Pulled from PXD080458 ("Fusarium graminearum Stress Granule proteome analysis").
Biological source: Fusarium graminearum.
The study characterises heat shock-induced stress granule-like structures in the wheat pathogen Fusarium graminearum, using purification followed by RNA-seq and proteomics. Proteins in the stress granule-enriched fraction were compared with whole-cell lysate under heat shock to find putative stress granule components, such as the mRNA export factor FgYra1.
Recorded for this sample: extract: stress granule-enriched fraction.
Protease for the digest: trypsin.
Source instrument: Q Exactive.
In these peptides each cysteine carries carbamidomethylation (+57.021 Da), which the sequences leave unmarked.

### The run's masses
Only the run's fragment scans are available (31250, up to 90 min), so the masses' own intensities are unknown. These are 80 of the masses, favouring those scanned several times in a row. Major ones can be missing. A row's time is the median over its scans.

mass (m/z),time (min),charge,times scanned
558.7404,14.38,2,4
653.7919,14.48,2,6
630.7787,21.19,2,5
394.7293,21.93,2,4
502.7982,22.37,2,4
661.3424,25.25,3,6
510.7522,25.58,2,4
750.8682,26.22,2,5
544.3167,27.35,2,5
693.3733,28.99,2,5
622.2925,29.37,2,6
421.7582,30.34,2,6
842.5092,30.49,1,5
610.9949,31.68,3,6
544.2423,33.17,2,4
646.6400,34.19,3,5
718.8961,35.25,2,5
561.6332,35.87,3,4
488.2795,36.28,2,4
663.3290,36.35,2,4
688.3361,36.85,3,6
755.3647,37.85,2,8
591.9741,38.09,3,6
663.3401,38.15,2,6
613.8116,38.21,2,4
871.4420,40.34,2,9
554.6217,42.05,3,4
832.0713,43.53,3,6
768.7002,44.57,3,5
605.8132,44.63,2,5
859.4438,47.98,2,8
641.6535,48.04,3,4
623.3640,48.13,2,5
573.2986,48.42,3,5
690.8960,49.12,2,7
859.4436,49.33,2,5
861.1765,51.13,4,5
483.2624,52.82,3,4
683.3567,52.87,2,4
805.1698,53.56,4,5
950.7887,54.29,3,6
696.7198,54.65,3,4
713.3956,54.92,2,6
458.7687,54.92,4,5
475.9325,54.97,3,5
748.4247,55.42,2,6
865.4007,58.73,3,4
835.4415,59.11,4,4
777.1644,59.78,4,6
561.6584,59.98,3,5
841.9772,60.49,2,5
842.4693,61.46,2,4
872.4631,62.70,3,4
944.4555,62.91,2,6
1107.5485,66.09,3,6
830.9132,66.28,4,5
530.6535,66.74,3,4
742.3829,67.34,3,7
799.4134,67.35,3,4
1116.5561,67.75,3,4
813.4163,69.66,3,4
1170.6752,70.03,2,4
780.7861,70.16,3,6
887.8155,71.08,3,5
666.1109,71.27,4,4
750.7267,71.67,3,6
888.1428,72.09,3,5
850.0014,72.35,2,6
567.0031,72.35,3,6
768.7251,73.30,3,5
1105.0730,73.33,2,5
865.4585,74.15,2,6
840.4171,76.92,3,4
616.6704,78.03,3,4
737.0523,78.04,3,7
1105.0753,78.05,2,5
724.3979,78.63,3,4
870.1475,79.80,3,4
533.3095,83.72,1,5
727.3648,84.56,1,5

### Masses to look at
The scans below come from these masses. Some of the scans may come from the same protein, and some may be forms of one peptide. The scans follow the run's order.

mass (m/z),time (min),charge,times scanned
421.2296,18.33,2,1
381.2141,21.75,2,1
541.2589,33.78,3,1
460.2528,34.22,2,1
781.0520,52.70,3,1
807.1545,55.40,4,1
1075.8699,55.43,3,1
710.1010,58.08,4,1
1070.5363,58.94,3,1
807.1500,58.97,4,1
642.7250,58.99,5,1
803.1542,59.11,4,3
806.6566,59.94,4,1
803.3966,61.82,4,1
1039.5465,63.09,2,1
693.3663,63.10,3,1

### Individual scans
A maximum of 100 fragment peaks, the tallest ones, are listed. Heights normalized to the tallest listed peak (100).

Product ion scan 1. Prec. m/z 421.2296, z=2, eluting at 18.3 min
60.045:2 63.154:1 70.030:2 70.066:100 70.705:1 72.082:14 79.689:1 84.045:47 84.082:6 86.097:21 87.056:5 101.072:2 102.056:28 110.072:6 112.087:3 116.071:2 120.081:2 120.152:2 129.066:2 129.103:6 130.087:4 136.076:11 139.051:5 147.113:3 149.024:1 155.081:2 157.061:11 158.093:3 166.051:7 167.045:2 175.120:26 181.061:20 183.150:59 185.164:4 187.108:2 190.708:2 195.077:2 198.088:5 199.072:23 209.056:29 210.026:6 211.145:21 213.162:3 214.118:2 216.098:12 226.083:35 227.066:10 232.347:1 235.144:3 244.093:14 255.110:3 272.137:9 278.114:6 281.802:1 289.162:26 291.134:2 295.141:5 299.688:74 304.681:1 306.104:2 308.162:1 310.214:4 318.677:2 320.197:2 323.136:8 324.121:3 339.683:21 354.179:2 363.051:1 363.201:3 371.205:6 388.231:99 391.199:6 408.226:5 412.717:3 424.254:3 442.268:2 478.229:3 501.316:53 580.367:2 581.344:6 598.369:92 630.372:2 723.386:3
Likeliest peptide: ENPIVNR [near certain, 99%]
Source protein: NFACT RNA-binding domain-containing protein (FUG_LOCUS323948, A0A4U9EVK0, Gibberella zeae)
Fragment matches: 70.07 (immonium P), 72.08 (immonium V), 84.05 (immonium E-H2O), 86.10 (immonium L/I), 87.06 (immonium N), 102.06 (a1), 112.09 (immonium R-NH3), 158.09 (y1-NH3), 175.12 (y1), 183.15 (int PI-CO), 185.16 (int IV-CO), 211.15 (int PI), 213.16 (int IV), 214.12 (int VN), 216.10 (a2), 226.08 (b2-H2O), 227.07 (b2-NH3), 244.09 (b2), 272.14 (y2-NH3), 289.16 (y2), 299.69 (y5++), 310.21 (int PIV), 323.14 (b3-H2O), 324.12 (b3-NH3), 371.21 (y3-NH3), 388.23 (y3), 412.72 (precursor-NH3++), 424.25 (int NPIV), 501.32 (y4), 581.34 (y5-NH3), 598.37 (y5)

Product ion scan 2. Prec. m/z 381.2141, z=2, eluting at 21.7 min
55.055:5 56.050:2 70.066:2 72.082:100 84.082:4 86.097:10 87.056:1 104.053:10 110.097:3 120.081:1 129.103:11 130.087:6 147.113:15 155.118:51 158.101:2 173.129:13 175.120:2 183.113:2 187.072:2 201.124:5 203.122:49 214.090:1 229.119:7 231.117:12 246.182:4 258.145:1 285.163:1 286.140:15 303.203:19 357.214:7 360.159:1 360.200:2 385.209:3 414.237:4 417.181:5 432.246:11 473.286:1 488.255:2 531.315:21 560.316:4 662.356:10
Likeliest peptide: no peptide assigned

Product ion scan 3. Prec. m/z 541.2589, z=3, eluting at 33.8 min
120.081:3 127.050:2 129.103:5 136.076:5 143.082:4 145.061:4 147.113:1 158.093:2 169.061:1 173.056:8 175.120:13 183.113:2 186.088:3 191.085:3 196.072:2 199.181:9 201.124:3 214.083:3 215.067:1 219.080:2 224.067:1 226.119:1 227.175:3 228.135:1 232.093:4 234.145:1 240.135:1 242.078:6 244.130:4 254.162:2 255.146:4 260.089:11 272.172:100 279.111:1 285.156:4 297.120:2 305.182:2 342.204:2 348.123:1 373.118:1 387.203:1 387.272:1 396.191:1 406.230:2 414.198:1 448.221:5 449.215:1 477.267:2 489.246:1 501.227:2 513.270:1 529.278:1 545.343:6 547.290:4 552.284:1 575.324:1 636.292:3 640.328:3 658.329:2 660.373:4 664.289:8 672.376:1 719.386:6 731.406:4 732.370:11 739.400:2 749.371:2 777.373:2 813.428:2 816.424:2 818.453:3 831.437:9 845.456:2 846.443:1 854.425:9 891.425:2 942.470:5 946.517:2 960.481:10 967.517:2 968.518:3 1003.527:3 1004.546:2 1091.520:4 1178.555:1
Likeliest peptide: DGSMEVGQVGFKDPR [near certain, 99%]
Source protein: NFACT RNA-binding domain-containing protein (FUG_LOCUS323948, A0A4U9EVK0, Gibberella zeae)
Fragment matches: 120.08 (immonium F), 145.06 (a2), 158.09 (y1-NH3), 173.06 (b2), 175.12 (y1), 186.09 (int GQ), 191.09 (int SM-CO), 219.08 (int SM), 228.14 (int QV), 232.09 (a3), 242.08 (b3-H2O), 244.13 (int KD), 254.16 (y2-H2O), 255.15 (y2-NH3), 260.09 (b3), 272.17 (y2), 285.16 (int VGQ), 348.12 (int SME), 373.12 (b4-H2O), 387.20 (y3), 414.20 (int EVGQ), 448.22 (int GFKD), 719.39 (y6), 818.45 (y7), 946.52 (y8), 1003.53 (y9)
Probably co-isolated: ILDVYATASK (2+, m/z 540.80): 147.11 (y1), 227.18 (b2), 234.15 (y2), 305.18 (y3), 342.20 (b3), 406.23 (y4), 477.27 (y5), 640.33 (y6), 739.40 (y7), 854.43 (y8), 967.52 (y9)

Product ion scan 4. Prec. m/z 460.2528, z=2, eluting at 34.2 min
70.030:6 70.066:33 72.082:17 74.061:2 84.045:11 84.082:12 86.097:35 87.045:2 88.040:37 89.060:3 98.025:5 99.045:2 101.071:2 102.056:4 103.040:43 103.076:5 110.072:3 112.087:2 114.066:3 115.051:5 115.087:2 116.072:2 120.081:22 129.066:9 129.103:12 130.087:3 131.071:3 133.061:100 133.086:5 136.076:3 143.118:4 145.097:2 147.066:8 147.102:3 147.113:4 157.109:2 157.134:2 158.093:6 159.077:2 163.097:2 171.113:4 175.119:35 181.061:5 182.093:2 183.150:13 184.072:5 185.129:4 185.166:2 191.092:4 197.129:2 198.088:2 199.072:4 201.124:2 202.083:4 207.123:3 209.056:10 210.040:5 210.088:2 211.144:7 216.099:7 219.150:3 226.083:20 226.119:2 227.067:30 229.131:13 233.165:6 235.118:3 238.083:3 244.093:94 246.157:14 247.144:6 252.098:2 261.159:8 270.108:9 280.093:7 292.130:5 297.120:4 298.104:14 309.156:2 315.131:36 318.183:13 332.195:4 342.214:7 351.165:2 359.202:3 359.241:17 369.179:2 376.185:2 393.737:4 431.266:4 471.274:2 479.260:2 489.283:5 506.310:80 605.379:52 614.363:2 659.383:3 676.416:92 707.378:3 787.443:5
Likeliest peptide: DQAVFLAR [near certain, 99%]
Source protein: NFACT RNA-binding domain-containing protein (FUG_LOCUS323948, A0A4U9EVK0, Gibberella zeae)
Fragment matches: 72.08 (immonium V), 84.05 (immonium Q-NH3), 86.10 (immonium L/I), 88.04 (a1), 101.07 (immonium Q), 112.09 (immonium R-NH3), 120.08 (immonium F), 143.12 (int AV-CO), 157.11 (y1-H2O), 157.13 (int LA-CO), 158.09 (y1-NH3), 171.11 (int AV), 175.12 (y1), 185.13 (int LA), 216.10 (a2), 219.15 (int VF-CO), 226.08 (b2-H2O), 227.07 (b2-NH3), 229.13 (y2-NH3), 233.17 (int FL-CO), 244.09 (b2), 246.16 (y2), 247.14 (int VF), 261.16 (int FL), 297.12 (b3-H2O), 298.10 (b3-NH3), 315.13 (b3), 318.18 (int AVF), 332.20 (int FLA), 342.21 (y3-NH3), 359.24 (y3), 431.27 (int AVFL), 489.28 (y4-NH3), 506.31 (y4), 605.38 (y5), 659.38 (y6-NH3), 676.42 (y6), 787.44 (y7-NH3)

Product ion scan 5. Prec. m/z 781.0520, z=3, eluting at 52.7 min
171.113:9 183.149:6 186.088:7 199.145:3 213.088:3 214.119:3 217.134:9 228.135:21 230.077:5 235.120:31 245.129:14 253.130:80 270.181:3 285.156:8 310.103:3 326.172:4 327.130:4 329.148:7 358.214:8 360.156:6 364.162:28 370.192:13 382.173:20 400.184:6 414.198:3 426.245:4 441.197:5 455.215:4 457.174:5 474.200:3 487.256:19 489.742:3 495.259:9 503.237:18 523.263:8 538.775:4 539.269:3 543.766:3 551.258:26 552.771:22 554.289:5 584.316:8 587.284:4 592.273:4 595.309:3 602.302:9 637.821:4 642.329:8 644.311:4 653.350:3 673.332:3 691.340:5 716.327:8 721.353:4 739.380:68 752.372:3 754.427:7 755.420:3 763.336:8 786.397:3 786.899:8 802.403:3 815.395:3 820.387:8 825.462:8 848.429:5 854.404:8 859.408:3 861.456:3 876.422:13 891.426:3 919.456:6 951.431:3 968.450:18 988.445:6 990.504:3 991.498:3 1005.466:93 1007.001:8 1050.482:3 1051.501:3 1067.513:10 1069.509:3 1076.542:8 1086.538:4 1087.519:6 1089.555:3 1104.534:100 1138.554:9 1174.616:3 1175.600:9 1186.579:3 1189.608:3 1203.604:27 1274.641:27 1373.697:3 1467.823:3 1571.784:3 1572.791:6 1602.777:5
Likeliest peptide: NAVEHPDIEVVAVNDPFIEPH [near certain, 99%]
Source protein: Glyceraldehyde-3-phosphate dehydrogenase (FUG_LOCUS356247, A0A2H3FL45, Gibberella zeae)
Fragment matches: 171.11 (int AV), 186.09 (b2), 199.15 (int VV), 213.09 (int PD), 214.12 (int VN), 217.13 (int PF-CO), 230.08 (int ND), 235.12 (y2-H2O), 245.13 (int PF), 253.13 (y2), 270.18 (int VVA), 285.16 (b3), 326.17 (int PDI), 327.13 (int NDP), 329.15 (int VND), 358.21 (int PFI), 360.16 (int DPF), 364.16 (y3-H2O), 370.19 (y6++), 382.17 (y3), 400.18 (int AVND), 414.20 (b4), 455.22 (int PDIE), 474.20 (int NDPF), 487.26 (int PFIE), 495.26 (y4), 503.24 (b9++), 523.26 (a5), 543.77 (b10-H2O++), 551.26 (b5), 552.77 (b10++), 602.30 (b11++), 637.82 (b12++), 642.33 (y5), 653.35 (int PDIEVV), 739.38 (y6), 763.34 (b7), 848.43 (a8), 854.40 (y7), 876.42 (b8), 951.43 (y8-NH3), 968.45 (y8), 988.45 (b9-NH3), 1005.47 (b9), 1050.48 (y9-NH3), 1067.51 (y9), 1076.54 (a10), 1104.53 (b10), 1138.55 (y10), 1175.60 (a11), 1186.58 (b11-NH3), 1203.60 (b11), 1274.64 (b12), 1373.70 (b13), 1602.78 (b15)

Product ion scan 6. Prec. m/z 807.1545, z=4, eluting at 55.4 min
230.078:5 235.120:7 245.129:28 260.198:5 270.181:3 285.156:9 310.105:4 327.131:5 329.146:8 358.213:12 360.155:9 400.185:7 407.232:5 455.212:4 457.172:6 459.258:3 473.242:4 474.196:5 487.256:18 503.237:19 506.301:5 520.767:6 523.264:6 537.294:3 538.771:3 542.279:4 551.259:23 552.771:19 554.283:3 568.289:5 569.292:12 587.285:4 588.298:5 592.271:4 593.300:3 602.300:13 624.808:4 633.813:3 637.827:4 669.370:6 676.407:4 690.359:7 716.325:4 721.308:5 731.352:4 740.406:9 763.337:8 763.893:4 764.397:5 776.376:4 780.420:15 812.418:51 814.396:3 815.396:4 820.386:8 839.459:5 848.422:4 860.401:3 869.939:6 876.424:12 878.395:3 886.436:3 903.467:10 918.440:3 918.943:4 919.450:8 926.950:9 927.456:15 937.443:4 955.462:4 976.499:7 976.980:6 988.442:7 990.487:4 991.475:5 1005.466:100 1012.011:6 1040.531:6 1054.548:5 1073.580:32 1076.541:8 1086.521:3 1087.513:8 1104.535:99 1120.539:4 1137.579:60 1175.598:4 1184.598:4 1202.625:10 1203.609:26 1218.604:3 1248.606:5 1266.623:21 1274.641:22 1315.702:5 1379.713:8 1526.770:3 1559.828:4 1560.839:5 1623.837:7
Against scan 5, this peptide measures about 884.45 Da heavier. Recurring here: scan 5's b9, b9++, b10, b10++, b11, b11++, b12 and b12++. Shifted by that mass: that scan's y2 to 1137.58 (y9 here), y3 to 1266.62 (y10 here), y4 to 1379.71 (y11 here), y5 to 1526.77 (y12 here), y6 to 1623.84 (y13 here).
Likeliest peptide: NAVEHPDIEVVAVNDPFIEPHYAVYM(ox)LK [near certain, 98%]
Source protein: Glyceraldehyde-3-phosphate dehydrogenase (FUG_LOCUS356247, A0A2H3FL45, Gibberella zeae)
Fragment matches: 230.08 (int ND), 235.12 (int HP), 245.13 (int PF), 260.20 (y2), 270.18 (int VVA), 285.16 (b3), 327.13 (int NDP), 329.15 (int VND), 358.21 (int PFI), 360.16 (int DPF), 400.19 (int AVND), 407.23 (y3), 455.21 (int PDIE), 473.24 (int DPFI), 474.20 (int NDPF), 487.26 (int PFIE), 503.24 (b9++), 506.30 (y4-CH4SO), 520.77 (y8++), 523.26 (a5), 537.29 (y9-CH4SO++), 551.26 (b5), 552.77 (b10++), 554.28 (int PDIEV), 568.29 (int PHYAV), 569.29 (y9++), 593.30 (b11-H2O++), 602.30 (b11++), 624.81 (y10-H2O++), 633.81 (y10++), 637.83 (b12++), 669.37 (y5), 676.41 (y6-CH4SO), 690.36 (y11++), 731.35 (int PHYAVY), 740.41 (y6), 763.34 (b7), 763.89 (y12++), 764.40 (y12++ M+1), 780.42 (y13-CH4SO++), 812.42 (y13++), 869.94 (y14++), 876.42 (b8), 886.44 (y7-NH3), 903.47 (y7), 918.44 (y15-NH3++), 918.94 (y15-NH3++ M+1), 919.45 (y15-NH3++ M+2), 926.95 (y15++), 927.46 (y15++ M+1), 976.50 (y16++), 988.44 (b9-NH3), 1005.47 (b9), 1012.01 (y17++), 1040.53 (y8), 1073.58 (y9-CH4SO), 1076.54 (a10), 1086.52 (b10-H2O), 1087.51 (b10-NH3), 1104.54 (b10), 1120.54 (y9-NH3), 1137.58 (y9), 1175.60 (y20++), 1202.63 (y10-CH4SO), 1203.61 (b11), 1248.61 (y10-H2O), 1266.62 (y10), 1274.64 (b12), 1315.70 (y11-CH4SO), 1379.71 (y11), 1526.77 (y12), 1559.83 (y13-CH4SO), 1560.84 (y13-CH4SO M+1), 1623.84 (y13)

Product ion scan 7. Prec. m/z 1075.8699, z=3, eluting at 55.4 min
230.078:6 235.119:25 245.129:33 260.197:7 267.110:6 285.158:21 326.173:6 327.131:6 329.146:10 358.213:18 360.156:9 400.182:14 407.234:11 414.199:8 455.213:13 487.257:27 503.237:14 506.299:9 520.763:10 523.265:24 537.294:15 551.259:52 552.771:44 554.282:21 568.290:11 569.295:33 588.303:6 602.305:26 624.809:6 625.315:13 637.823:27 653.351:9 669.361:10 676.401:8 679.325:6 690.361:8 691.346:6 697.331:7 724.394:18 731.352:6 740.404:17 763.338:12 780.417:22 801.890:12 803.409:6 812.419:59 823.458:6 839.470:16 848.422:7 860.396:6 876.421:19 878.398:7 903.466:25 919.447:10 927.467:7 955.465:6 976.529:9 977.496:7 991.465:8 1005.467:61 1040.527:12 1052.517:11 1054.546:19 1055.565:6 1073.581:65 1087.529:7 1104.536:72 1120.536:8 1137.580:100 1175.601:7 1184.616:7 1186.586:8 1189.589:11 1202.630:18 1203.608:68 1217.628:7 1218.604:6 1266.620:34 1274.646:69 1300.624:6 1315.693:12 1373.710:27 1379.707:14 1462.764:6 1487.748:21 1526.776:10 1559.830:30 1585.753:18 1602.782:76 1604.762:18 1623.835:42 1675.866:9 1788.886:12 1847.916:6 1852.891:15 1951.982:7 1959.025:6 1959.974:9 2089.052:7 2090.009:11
The same neutral mass as scan 6, at another charge and at about the same time. The peaks in common include scan 6's y9++, y10, y11, y11++, y12, y13, y13++ and y20++.
Likeliest peptide: NAVEHPDIEVVAVNDPFIEPHYAVYM(ox)LK [near certain, 99%]
Source protein: Glyceraldehyde-3-phosphate dehydrogenase (FUG_LOCUS356247, A0A2H3FL45, Gibberella zeae)
Fragment matches: 230.08 (int ND), 235.12 (int HP), 245.13 (int PF), 260.20 (y2), 267.11 (int EH), 285.16 (b3), 326.17 (int PDI), 327.13 (int NDP), 329.15 (int VND), 358.21 (int PFI), 360.16 (int DPF), 400.18 (int AVND), 407.23 (y3), 414.20 (b4), 455.21 (int PDIE), 487.26 (int PFIE), 503.24 (b9++), 506.30 (y4-CH4SO), 520.76 (y8++), 523.27 (a5), 537.29 (y9-CH4SO++), 551.26 (b5), 552.77 (b10++), 554.28 (int PDIEV), 568.29 (int PHYAV), 569.30 (y9++), 602.31 (b11++), 624.81 (y10-H2O++), 637.82 (b12++), 653.35 (int PDIEVV), 669.36 (y5), 676.40 (y6-CH4SO), 690.36 (y11++), 731.35 (int PHYAVY), 740.40 (y6), 763.34 (b7), 780.42 (y13-CH4SO++), 801.89 (b15++), 803.41 (y13-H2O++), 812.42 (y13++), 839.47 (y7-CH4SO), 876.42 (b8), 903.47 (y7), 976.53 (y8-CH4SO), 1005.47 (b9), 1040.53 (y8), 1054.55 (precursor-CH4SO+++), 1073.58 (y9-CH4SO), 1104.54 (b10), 1137.58 (y9), 1175.60 (y20++), 1186.59 (b11-NH3), 1202.63 (y10-CH4SO), 1203.61 (b11), 1266.62 (y10), 1274.65 (b12), 1373.71 (b13), 1379.71 (y11), 1487.75 (b14), 1526.78 (y12), 1559.83 (y13-CH4SO), 1585.75 (b15-NH3), 1602.78 (b15), 1623.84 (y13), 1852.89 (y15), 1951.98 (y16), 1959.97 (b18), 2089.05 (b19)

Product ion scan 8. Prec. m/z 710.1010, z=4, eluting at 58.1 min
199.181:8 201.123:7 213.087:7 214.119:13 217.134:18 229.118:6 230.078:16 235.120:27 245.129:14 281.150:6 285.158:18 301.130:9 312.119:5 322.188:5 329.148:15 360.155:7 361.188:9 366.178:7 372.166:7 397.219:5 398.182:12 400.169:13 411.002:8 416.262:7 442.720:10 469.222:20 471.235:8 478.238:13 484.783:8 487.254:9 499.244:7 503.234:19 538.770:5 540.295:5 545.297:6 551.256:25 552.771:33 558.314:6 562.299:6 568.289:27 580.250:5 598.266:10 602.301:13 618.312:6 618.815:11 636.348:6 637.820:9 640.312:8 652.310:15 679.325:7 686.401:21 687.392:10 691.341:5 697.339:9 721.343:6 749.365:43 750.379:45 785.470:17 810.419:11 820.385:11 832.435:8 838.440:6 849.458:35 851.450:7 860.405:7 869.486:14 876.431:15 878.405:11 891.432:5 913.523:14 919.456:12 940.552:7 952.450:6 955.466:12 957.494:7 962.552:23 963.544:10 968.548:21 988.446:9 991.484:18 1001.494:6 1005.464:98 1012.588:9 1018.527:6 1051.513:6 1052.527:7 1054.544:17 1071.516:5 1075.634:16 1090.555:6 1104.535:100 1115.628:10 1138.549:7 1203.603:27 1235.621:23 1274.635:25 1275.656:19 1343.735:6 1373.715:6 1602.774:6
Relative to scan 5, the neutral mass is about 496.24 Da heavier. Shared peaks include scan 5's b10, b10++, b11, b11++, b12, b12++, b13 and b15. Shifted by that mass: that scan's y2 to 749.37 (y6 here), y3 to 878.41 (y7 here), y4 to 991.48 (y8 here), y5 to 1138.55 (y9 here), y6 to 1235.62 (y10 here).
Likeliest peptide: NAVEHPDIEVVAVNDPFIEPHYAVY [near certain, 99%]
Source protein: Glyceraldehyde-3-phosphate dehydrogenase (FUG_LOCUS356247, A0A2H3FL45, Gibberella zeae)
Fragment matches: 281.15 (y2), 285.16 (b3), 329.15 (int VND), 360.16 (int DPF), 366.18 (int VEH), 372.17 (int HYA), 398.18 (int PHY), 469.22 (int PHYA), 471.24 (int HYAV), 487.25 (int PFIE), 503.23 (b9++), 551.26 (b5), 552.77 (b10++), 568.29 (int PHYAV), 602.30 (b11++), 618.31 (y10++), 637.82 (b12++), 652.31 (y5), 749.37 (y6), 860.41 (y7-H2O), 876.43 (b8), 878.41 (y7), 988.45 (b9-NH3), 991.48 (y8), 1005.46 (b9), 1104.54 (b10), 1138.55 (y9), 1203.60 (b11), 1235.62 (y10), 1274.64 (b12), 1373.72 (b13), 1602.77 (b15)

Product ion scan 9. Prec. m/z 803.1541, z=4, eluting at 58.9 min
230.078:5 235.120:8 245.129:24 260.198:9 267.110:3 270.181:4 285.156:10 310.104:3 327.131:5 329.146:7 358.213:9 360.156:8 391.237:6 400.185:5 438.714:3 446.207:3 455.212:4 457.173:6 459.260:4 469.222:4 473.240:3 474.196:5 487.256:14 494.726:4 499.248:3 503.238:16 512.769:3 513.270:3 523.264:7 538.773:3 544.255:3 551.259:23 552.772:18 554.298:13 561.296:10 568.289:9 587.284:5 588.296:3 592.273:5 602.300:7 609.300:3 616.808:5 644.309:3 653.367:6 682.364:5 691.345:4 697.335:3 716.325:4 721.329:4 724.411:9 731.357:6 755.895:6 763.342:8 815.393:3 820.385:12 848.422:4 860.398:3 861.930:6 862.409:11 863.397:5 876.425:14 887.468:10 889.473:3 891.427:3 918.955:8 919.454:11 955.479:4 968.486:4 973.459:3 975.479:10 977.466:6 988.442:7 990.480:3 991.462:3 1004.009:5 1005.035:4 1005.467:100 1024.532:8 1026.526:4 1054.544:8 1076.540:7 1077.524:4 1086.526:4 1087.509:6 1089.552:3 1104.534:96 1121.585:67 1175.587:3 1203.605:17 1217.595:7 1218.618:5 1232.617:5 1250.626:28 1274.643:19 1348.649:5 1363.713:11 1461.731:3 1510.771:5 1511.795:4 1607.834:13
Relative to scan 7, the neutral mass is about 16.00 Da lighter. Shared peaks include that scan's b9, b9++, b10, b10++, b11, b11++, b12 and y2. Moved by the same mass: scan 7's y3 to 391.24, y5 to 653.37, y6 to 724.41, y7 to 887.47, y8 to 1024.53.
Likeliest peptide: NAVEHPDIEVVAVNDPFIEPHYAVYMLK [near certain, 99%]
Source protein: Glyceraldehyde-3-phosphate dehydrogenase (FUG_LOCUS356247, A0A2H3FL45, Gibberella zeae)
Fragment matches: 230.08 (int ND), 235.12 (int HP), 245.13 (int PF), 260.20 (y2), 267.11 (int EH), 270.18 (int VVA), 285.16 (b3), 327.13 (int NDP), 329.15 (int VND), 358.21 (int PFI), 360.16 (int DPF), 391.24 (y3), 400.19 (int AVND), 438.71 (b8++), 455.21 (int PDIE), 469.22 (int PHYA), 473.24 (int DPFI), 474.20 (int NDPF), 487.26 (int PFIE), 494.73 (b9-NH3++), 503.24 (b9++), 512.77 (y8++), 513.27 (y8++ M+1), 523.26 (a5), 544.26 (b10-NH3++), 551.26 (b5), 552.77 (b10++), 554.30 (y4), 561.30 (y9++), 568.29 (int PHYAV), 602.30 (b11++), 616.81 (y10-H2O++), 653.37 (y5), 682.36 (y11++), 724.41 (y6), 731.36 (int PHYAVY), 755.90 (y12++), 763.34 (b7), 861.93 (y14++), 876.43 (b8), 887.47 (y7), 918.96 (y15++), 919.45 (y15++ M+1), 968.49 (y16++), 977.47 (a9), 988.44 (b9-NH3), 1004.01 (y17++), 1005.47 (b9), 1024.53 (y8), 1076.54 (a10), 1086.53 (b10-H2O), 1087.51 (b10-NH3), 1104.53 (b10), 1121.59 (y9), 1203.61 (b11), 1232.62 (y10-H2O), 1250.63 (y10), 1274.64 (b12), 1363.71 (y11), 1510.77 (y12), 1607.83 (y13)

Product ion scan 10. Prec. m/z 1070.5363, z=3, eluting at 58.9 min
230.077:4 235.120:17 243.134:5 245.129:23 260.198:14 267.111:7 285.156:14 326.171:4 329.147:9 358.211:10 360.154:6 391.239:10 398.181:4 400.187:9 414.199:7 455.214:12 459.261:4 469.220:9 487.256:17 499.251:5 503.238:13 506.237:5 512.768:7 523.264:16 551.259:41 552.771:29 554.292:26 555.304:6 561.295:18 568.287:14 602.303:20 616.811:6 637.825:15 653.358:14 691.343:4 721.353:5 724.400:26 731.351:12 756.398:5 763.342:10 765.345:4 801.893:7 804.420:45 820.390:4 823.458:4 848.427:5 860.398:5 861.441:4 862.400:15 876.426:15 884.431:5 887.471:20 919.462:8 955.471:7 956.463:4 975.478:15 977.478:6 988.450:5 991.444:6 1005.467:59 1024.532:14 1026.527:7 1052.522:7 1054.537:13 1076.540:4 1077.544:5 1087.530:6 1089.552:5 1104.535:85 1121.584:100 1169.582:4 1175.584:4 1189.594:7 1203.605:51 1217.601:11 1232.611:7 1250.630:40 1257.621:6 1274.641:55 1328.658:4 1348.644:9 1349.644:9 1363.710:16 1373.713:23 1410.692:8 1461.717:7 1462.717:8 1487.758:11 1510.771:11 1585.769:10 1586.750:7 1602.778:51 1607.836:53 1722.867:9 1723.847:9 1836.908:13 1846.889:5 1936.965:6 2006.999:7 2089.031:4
Same neutral mass as scan 9, at another charge and at about the same time. Recurring here: that scan's y8, y8++, y9, y9++, y10, y11, y12 and y13.
Likeliest peptide: NAVEHPDIEVVAVNDPFIEPHYAVYMLK [near certain, 99%]
Source protein: Glyceraldehyde-3-phosphate dehydrogenase (FUG_LOCUS356247, A0A2H3FL45, Gibberella zeae)
Fragment matches: 230.08 (int ND), 235.12 (int HP), 243.13 (int IE), 245.13 (int PF), 260.20 (y2), 267.11 (int EH), 285.16 (b3), 326.17 (int PDI), 329.15 (int VND), 358.21 (int PFI), 360.15 (int DPF), 391.24 (y3), 398.18 (int PHY), 400.19 (int AVND), 414.20 (b4), 455.21 (int PDIE), 469.22 (int PHYA), 487.26 (int PFIE), 503.24 (b9++), 512.77 (y8++), 523.26 (a5), 551.26 (b5), 552.77 (b10++), 561.30 (y9++), 568.29 (int PHYAV), 602.30 (b11++), 616.81 (y10-H2O++), 637.83 (b12++), 731.35 (int PHYAVY), 763.34 (b7), 801.89 (b15++), 804.42 (y13++), 848.43 (a8), 876.43 (b8), 887.47 (y7), 977.48 (a9), 1005.47 (b9), 1024.53 (y8), 1076.54 (a10), 1077.54 (a10 M+1), 1104.54 (b10), 1121.58 (y9), 1203.61 (b11), 1232.61 (y10-H2O), 1250.63 (y10), 1257.62 (b12-NH3), 1274.64 (b12), 1328.66 (b24++), 1363.71 (y11), 1373.71 (b13), 1487.76 (b14), 1510.77 (y12), 1602.78 (b15), 1607.84 (y13), 1722.87 (y14), 1836.91 (y15), 1846.89 (b17), 2007.00 (y17), 2089.03 (b19)

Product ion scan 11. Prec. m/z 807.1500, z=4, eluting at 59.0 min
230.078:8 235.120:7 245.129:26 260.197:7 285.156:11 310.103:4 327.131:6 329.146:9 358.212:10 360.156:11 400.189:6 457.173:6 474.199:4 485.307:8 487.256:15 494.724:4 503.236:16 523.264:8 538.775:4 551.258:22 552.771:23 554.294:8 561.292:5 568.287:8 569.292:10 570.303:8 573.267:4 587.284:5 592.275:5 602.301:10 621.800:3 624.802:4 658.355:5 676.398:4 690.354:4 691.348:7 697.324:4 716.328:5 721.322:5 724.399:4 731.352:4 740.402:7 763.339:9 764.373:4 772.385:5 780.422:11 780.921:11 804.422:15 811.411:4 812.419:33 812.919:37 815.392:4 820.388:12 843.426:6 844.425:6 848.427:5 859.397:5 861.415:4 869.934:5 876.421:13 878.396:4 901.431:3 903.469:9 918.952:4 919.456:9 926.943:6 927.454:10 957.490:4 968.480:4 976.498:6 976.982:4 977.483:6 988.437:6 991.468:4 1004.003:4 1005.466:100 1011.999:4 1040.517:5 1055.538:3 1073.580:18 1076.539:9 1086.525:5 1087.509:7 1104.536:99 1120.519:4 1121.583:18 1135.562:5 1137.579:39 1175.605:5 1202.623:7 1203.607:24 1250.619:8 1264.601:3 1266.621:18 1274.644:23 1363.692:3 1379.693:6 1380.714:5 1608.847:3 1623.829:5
Same neutral mass as scan 7, at another charge, but 4 min later. Recurring here: that scan's y9, y9++, y10, y11, y11++, y13, y13++ and y20++.
Likeliest peptide: NAVEHPDIEVVAVNDPFIEPHYAVYM(ox)LK [near certain, 99%]
Source protein: Glyceraldehyde-3-phosphate dehydrogenase (FUG_LOCUS356247, A0A2H3FL45, Gibberella zeae)
Fragment matches: 230.08 (int ND), 235.12 (int HP), 245.13 (int PF), 260.20 (y2), 285.16 (b3), 327.13 (int NDP), 329.15 (int VND), 358.21 (int PFI), 360.16 (int DPF), 474.20 (int NDPF), 487.26 (int PFIE), 494.72 (b9-NH3++), 503.24 (b9++), 523.26 (a5), 551.26 (b5), 552.77 (b10++), 568.29 (int PHYAV), 569.29 (y9++), 570.30 (y4), 602.30 (b11++), 624.80 (y10-H2O++), 658.36 (y11-CH4SO++), 690.35 (y11++), 731.35 (int PHYAVY), 740.40 (y6), 763.34 (b7), 780.42 (y13-CH4SO++), 780.92 (y13-CH4SO++ M+1), 812.42 (y13++), 812.92 (y13++ M+1), 848.43 (a8), 859.40 (b8-NH3), 861.42 (y14-NH3++), 869.93 (y14++), 876.42 (b8), 903.47 (y7), 926.94 (y15++), 976.50 (y16++), 988.44 (b9-NH3), 1005.47 (b9), 1012.00 (y17++), 1040.52 (y8), 1073.58 (y9-CH4SO), 1076.54 (a10), 1086.53 (b10-H2O), 1087.51 (b10-NH3), 1104.54 (b10), 1137.58 (y9), 1175.61 (y20++), 1202.62 (y10-CH4SO), 1203.61 (b11), 1266.62 (y10), 1274.64 (b12), 1379.69 (y11), 1623.83 (y13)

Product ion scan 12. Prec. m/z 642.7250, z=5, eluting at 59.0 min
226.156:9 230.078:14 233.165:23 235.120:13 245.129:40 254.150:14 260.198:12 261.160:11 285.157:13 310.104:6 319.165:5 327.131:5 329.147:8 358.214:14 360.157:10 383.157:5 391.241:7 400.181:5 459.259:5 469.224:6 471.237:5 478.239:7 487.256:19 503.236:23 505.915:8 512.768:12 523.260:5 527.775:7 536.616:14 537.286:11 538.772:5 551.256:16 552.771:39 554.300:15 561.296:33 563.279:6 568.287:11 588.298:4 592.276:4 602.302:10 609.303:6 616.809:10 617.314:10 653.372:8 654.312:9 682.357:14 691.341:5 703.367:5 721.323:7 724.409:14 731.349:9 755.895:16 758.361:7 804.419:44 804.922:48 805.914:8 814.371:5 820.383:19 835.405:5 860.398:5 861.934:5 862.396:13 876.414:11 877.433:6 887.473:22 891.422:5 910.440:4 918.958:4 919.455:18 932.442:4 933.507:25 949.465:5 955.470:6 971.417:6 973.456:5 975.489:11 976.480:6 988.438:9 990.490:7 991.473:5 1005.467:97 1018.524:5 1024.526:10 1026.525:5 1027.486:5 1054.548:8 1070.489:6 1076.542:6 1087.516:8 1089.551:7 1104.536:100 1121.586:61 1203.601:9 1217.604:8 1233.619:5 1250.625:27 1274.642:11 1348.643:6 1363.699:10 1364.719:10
Same neutral mass as scan 9, in a different charge state and at about the same time. Shared peaks include that scan's y9, y9++, y10, y11, y11++, y12++, y14++ and y15++.
Likeliest peptide: NAVEHPDIEVVAVNDPFIEPHYAVYMLK [near certain, 99%]
Source protein: Glyceraldehyde-3-phosphate dehydrogenase (FUG_LOCUS356247, A0A2H3FL45, Gibberella zeae)
Fragment matches: 230.08 (int ND), 233.17 (int FI-CO), 235.12 (int HP), 245.13 (int PF), 260.20 (y2), 261.16 (int FI), 285.16 (b3), 327.13 (int NDP), 329.15 (int VND), 358.21 (int PFI), 360.16 (int DPF), 391.24 (y3), 400.18 (int AVND), 469.22 (int PHYA), 471.24 (int HYAV), 487.26 (int PFIE), 503.24 (b9++), 512.77 (y8++), 523.26 (a5), 536.62 (y13+++), 551.26 (b5), 552.77 (b10++), 554.30 (y4), 561.30 (y9++), 568.29 (int PHYAV), 602.30 (b11++), 616.81 (y10-H2O++), 617.31 (y10-H2O++ M+1), 653.37 (y5), 682.36 (y11++), 724.41 (y6), 731.35 (int PHYAVY), 755.90 (y12++), 804.42 (y13++), 804.92 (y13++ M+1), 861.93 (y14++), 887.47 (y7), 910.44 (y15-NH3++), 918.96 (y15++), 988.44 (b9-NH3), 1005.47 (b9), 1024.53 (y8), 1076.54 (a10), 1087.52 (b10-NH3), 1104.54 (b10), 1121.59 (y9), 1203.60 (b11), 1250.63 (y10), 1274.64 (b12), 1363.70 (y11)

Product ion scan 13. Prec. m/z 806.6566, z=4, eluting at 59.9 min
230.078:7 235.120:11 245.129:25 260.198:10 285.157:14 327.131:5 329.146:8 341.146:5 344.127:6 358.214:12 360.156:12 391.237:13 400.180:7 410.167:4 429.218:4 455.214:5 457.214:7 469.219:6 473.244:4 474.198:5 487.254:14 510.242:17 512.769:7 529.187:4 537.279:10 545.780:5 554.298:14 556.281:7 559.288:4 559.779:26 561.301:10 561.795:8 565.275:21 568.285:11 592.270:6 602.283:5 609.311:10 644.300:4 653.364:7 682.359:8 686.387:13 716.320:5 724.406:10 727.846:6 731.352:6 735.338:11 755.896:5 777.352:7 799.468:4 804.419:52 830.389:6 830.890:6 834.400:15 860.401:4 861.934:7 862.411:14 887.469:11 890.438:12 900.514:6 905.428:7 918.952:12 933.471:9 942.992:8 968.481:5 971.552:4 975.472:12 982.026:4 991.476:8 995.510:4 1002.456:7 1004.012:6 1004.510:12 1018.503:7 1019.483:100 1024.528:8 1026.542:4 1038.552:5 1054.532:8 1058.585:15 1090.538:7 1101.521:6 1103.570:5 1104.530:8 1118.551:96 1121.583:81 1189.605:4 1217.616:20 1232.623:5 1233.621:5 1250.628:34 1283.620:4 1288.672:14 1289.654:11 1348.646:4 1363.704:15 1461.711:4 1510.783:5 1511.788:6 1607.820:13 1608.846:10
Relative to scan 12, the neutral mass is about 14.01 Da heavier. Recurring here: that scan's y9++, y10, y11, y11++, y12++, y13++, y14++ and y15++. Moved by the same mass, divided by the ion's charge: scan 12's b5 to 565.28, b9 to 1019.48, b9++ to 510.24, b10 to 1118.55, b10++ to 559.78.
Likeliest peptide: NAVE(me)HPDIEVVAVNDPFIEPHYAVYMLK [very likely, 85%]
Source protein: Glyceraldehyde-3-phosphate dehydrogenase (FUG_LOCUS356247, A0A2H3FL45, Gibberella zeae)
Fragment matches: 230.08 (int ND), 235.12 (int HP), 245.13 (int PF), 260.20 (y2), 285.16 (b3), 327.13 (int NDP), 329.15 (int VND), 358.21 (int PFI), 360.16 (int DPF), 391.24 (y3), 400.18 (int AVND), 455.21 (int PDIE), 469.22 (int PHYA), 473.24 (int DPFI), 474.20 (int NDPF), 487.25 (int PFIE), 510.24 (b9++), 512.77 (y8++), 537.28 (y4-NH3), 554.30 (y4), 559.78 (b10++), 561.30 (y9++), 565.28 (b5), 568.29 (int PHYAV), 609.31 (b11++), 653.36 (y5), 682.36 (y11++), 724.41 (y6), 731.35 (int PHYAVY), 755.90 (y12++), 777.35 (b7), 804.42 (y13++), 861.93 (y14++), 887.47 (y7), 890.44 (b8), 918.95 (y15++), 968.48 (y16++), 1002.46 (b9-NH3), 1004.01 (y17++), 1004.51 (y17++ M+1), 1019.48 (b9), 1024.53 (y8), 1101.52 (b10-NH3), 1118.55 (b10), 1121.58 (y9), 1217.62 (b11), 1232.62 (y10-H2O), 1233.62 (y10-H2O M+1), 1250.63 (y10), 1288.67 (b12), 1363.70 (y11), 1461.71 (y25-NH3++), 1510.78 (y12), 1511.79 (y12 M+1), 1607.82 (y13)

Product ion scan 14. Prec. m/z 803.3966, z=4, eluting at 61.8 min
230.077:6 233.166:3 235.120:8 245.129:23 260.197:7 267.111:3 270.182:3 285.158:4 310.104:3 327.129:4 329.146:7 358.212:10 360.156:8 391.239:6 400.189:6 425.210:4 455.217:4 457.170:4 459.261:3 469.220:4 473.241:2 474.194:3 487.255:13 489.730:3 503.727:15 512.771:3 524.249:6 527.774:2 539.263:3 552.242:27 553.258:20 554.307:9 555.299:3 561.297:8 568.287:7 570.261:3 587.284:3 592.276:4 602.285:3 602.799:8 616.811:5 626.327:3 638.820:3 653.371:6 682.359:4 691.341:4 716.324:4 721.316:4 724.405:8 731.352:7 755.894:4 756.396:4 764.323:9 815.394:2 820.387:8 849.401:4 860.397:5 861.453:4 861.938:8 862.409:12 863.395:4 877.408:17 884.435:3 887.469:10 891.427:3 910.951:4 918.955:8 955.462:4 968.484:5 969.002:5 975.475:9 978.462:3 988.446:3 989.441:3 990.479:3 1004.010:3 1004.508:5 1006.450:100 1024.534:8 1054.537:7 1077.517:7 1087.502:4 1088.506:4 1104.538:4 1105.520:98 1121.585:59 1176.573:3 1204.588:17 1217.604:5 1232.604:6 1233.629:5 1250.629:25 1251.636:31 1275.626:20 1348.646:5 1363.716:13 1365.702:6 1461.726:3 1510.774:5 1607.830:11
Relative to scan 12, the neutral mass is about 0.97 Da heavier. The peaks in common include scan 12's y9, y9++, y10, y11, y11++, y12++, y14++ and y15++. Shifted by that mass, divided by the ion's charge: that scan's b9 to 1006.45, b9++ to 503.73, b10 to 1105.52, b10++ to 553.26, b11 to 1204.59.
Likeliest peptide: N(deam)AVEHPDIEVVAVNDPFIEPHYAVYMLK [likely, 80%]
Source protein: Glyceraldehyde-3-phosphate dehydrogenase (FUG_LOCUS356247, A0A2H3FL45, Gibberella zeae), if the peptide is right
Fragment matches: 230.08 (int ND), 235.12 (int HP), 245.13 (int PF), 260.20 (y2), 267.11 (int EH), 270.18 (int VVA), 285.16 (int AVN), 327.13 (int NDP), 329.15 (int VND), 358.21 (int PFI), 360.16 (int DPF), 391.24 (y3), 455.22 (int PDIE), 469.22 (int PHYA), 473.24 (int DPFI), 487.26 (int PFIE), 503.73 (b9++), 512.77 (y8++), 524.25 (a5), 552.24 (b5), 553.26 (b10++), 554.31 (y4), 561.30 (y9++), 568.29 (int PHYAV), 602.80 (b11++), 616.81 (y10-H2O++), 653.37 (y5), 682.36 (y11++), 724.41 (y6), 731.35 (int PHYAVY), 755.89 (y12++), 756.40 (y12++ M+1), 764.32 (b7), 861.94 (y14++), 877.41 (b8), 887.47 (y7), 918.96 (y15++), 968.48 (y16++), 978.46 (a9), 988.45 (b9-H2O), 989.44 (b9-H2O M+1), 1004.01 (y17++), 1004.51 (y17++ M+1), 1006.45 (b9), 1024.53 (y8), 1087.50 (b10-H2O), 1088.51 (b10-H2O M+1), 1105.52 (b10), 1121.59 (y9), 1204.59 (b11), 1250.63 (y10), 1251.64 (y10 M+1), 1275.63 (b12), 1363.72 (y11), 1510.77 (y12), 1607.83 (y13)

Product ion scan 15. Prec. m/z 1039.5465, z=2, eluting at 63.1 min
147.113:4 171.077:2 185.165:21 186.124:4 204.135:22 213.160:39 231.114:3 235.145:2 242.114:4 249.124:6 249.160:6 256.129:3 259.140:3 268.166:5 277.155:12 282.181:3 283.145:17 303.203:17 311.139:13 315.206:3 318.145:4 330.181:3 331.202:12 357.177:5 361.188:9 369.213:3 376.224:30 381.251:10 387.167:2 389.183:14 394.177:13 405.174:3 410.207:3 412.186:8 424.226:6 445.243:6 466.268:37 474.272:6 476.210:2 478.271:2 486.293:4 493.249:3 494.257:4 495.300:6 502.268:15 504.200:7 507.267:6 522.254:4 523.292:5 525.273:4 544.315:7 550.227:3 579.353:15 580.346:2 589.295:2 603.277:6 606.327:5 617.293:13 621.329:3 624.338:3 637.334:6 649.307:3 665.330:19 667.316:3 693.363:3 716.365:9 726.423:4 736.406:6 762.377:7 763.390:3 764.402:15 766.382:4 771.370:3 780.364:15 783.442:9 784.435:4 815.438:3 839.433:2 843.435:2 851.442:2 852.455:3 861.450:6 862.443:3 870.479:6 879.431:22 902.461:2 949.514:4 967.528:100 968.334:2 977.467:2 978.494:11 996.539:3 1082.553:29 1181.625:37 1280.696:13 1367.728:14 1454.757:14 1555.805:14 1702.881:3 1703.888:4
Likeliest peptide: VLYFTSSVVDPSGFIYVGK [near certain, 99%]
Source protein: NFACT RNA-binding domain-containing protein (FUG_LOCUS323948, A0A4U9EVK0, Gibberella zeae)
Fragment matches: 147.11 (y1), 185.17 (a2), 186.12 (y2-H2O), 204.14 (y2), 213.16 (b2), 231.11 (int FT-H2O), 242.11 (int PSG), 249.12 (int FT), 249.16 (int LY-CO), 277.16 (int LY), 283.15 (int YF-CO), 303.20 (y3), 311.14 (int YF), 376.22 (b3), 389.18 (int PSGF), 394.18 (int YFT-H2O), 412.19 (int YFT), 424.23 (int LYF), 466.27 (y4), 495.30 (a4), 502.27 (int PSGFI), 523.29 (b4), 525.27 (int LYFT), 579.35 (y5), 606.33 (b5-H2O), 624.34 (b5), 665.33 (int PSGFIY), 693.36 (b6-H2O), 726.42 (y6), 783.44 (y7), 843.44 (y16-NH3++), 870.48 (y8), 949.51 (y9-H2O), 967.53 (y9), 996.54 (b9), 1082.55 (y10), 1181.63 (y11), 1280.70 (y12), 1367.73 (y13), 1454.76 (y14), 1555.81 (y15), 1702.88 (y16), 1703.89 (y16 M+1)

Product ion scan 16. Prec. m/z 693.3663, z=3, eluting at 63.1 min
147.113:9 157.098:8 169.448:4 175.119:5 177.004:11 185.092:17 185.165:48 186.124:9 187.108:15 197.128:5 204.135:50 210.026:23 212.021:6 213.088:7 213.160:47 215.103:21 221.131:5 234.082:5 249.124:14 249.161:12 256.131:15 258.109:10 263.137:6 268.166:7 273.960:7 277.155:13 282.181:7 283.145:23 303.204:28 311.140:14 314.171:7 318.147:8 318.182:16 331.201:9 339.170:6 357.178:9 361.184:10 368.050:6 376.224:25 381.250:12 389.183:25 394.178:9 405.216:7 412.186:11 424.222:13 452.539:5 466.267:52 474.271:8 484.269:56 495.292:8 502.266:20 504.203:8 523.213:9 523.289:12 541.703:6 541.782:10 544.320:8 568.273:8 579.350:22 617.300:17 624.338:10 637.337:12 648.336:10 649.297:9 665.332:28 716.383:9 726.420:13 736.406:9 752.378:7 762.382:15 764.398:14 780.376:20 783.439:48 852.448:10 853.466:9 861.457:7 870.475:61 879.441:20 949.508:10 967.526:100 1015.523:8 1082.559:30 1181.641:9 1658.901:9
The same neutral mass as scan 15, in a different charge state and at about the same time. The peaks in common include that scan's y4, y5, y6, y7, y8, y9, y10 and y11.
Likeliest peptide: VLYFTSSVVDPSGFIYVGK [near certain, 99%]
Source protein: NFACT RNA-binding domain-containing protein (FUG_LOCUS323948, A0A4U9EVK0, Gibberella zeae)
Fragment matches: 147.11 (y1), 157.10 (int VG), 185.09 (int PS), 185.17 (a2), 186.12 (y2-H2O), 187.11 (y2-NH3), 204.14 (y2), 213.09 (int DP), 213.16 (b2), 215.10 (int VD), 221.13 (int FT-CO), 249.12 (int FT), 249.16 (int LY-CO), 277.16 (int LY), 283.15 (int YF-CO), 303.20 (y3), 311.14 (int YF), 314.17 (int VVD), 318.18 (int GFI), 376.22 (b3), 389.18 (int PSGF), 394.18 (int YFT-H2O), 405.22 (int SGFI), 412.19 (int YFT), 424.22 (int LYF), 466.27 (y4), 484.27 (y9++), 502.27 (int PSGFI), 523.29 (b4), 541.78 (y10++), 579.35 (y5), 624.34 (b5), 665.33 (int PSGFIY), 726.42 (y6), 783.44 (y7), 870.48 (y8), 949.51 (y9-H2O), 967.53 (y9), 1082.56 (y10), 1181.64 (y11)

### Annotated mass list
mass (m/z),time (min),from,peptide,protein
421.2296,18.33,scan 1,ENPIVNR,NFACT RNA-binding domain-containing protein (A0A4U9EVK0)
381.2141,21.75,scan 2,unknown,-
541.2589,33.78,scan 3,DGSMEVGQVGFKDPR,NFACT RNA-binding domain-containing protein (A0A4U9EVK0)
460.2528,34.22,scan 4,DQAVFLAR,NFACT RNA-binding domain-containing protein (A0A4U9EVK0)
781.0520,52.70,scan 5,NAVEHPDIEVVAVNDPFIEPH,Glyceraldehyde-3-phosphate dehydrogenase (A0A2H3FL45)
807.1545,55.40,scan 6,NAVEHPDIEVVAVNDPFIEPHYAVYM(ox)LK,Glyceraldehyde-3-phosphate dehydrogenase (A0A2H3FL45)
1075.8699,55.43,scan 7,NAVEHPDIEVVAVNDPFIEPHYAVYM(ox)LK,Glyceraldehyde-3-phosphate dehydrogenase (A0A2H3FL45)
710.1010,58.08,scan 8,NAVEHPDIEVVAVNDPFIEPHYAVY,Glyceraldehyde-3-phosphate dehydrogenase (A0A2H3FL45)
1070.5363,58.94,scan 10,NAVEHPDIEVVAVNDPFIEPHYAVYMLK,Glyceraldehyde-3-phosphate dehydrogenase (A0A2H3FL45)
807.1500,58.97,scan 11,NAVEHPDIEVVAVNDPFIEPHYAVYM(ox)LK,Glyceraldehyde-3-phosphate dehydrogenase (A0A2H3FL45)
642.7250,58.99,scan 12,NAVEHPDIEVVAVNDPFIEPHYAVYMLK,Glyceraldehyde-3-phosphate dehydrogenase (A0A2H3FL45)
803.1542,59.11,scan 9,NAVEHPDIEVVAVNDPFIEPHYAVYMLK,Glyceraldehyde-3-phosphate dehydrogenase (A0A2H3FL45)
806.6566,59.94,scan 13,NAVE(me)HPDIEVVAVNDPFIEPHYAVYMLK,Glyceraldehyde-3-phosphate dehydrogenase (A0A2H3FL45)
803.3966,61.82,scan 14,N(deam)AVEHPDIEVVAVNDPFIEPHYAVYMLK (uncertain),"Glyceraldehyde-3-phosphate dehydrogenase (A0A2H3FL45), if the peptide is right"
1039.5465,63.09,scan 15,VLYFTSSVVDPSGFIYVGK,NFACT RNA-binding domain-containing protein (A0A4U9EVK0)
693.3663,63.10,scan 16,VLYFTSSVVDPSGFIYVGK,NFACT RNA-binding domain-containing protein (A0A4U9EVK0)

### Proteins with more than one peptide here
- Scans 1, 3, 4, 15 and 16: 4 peptides of NFACT RNA-binding domain-containing protein (FUG_LOCUS323948, A0A4U9EVK0, Gibberella zeae). These scans cover residues 2-20, 104-118, 129-135 and 162-169 of its 217 residues.
- Scans 5, 6, 7, 8, 9, 10, 11, 12 and 13: 3 peptides of Glyceraldehyde-3-phosphate dehydrogenase (FUG_LOCUS356247, A0A2H3FL45, Gibberella zeae). These scans cover residues 21-48 of its 338 residues. Scan 14 may belong here too.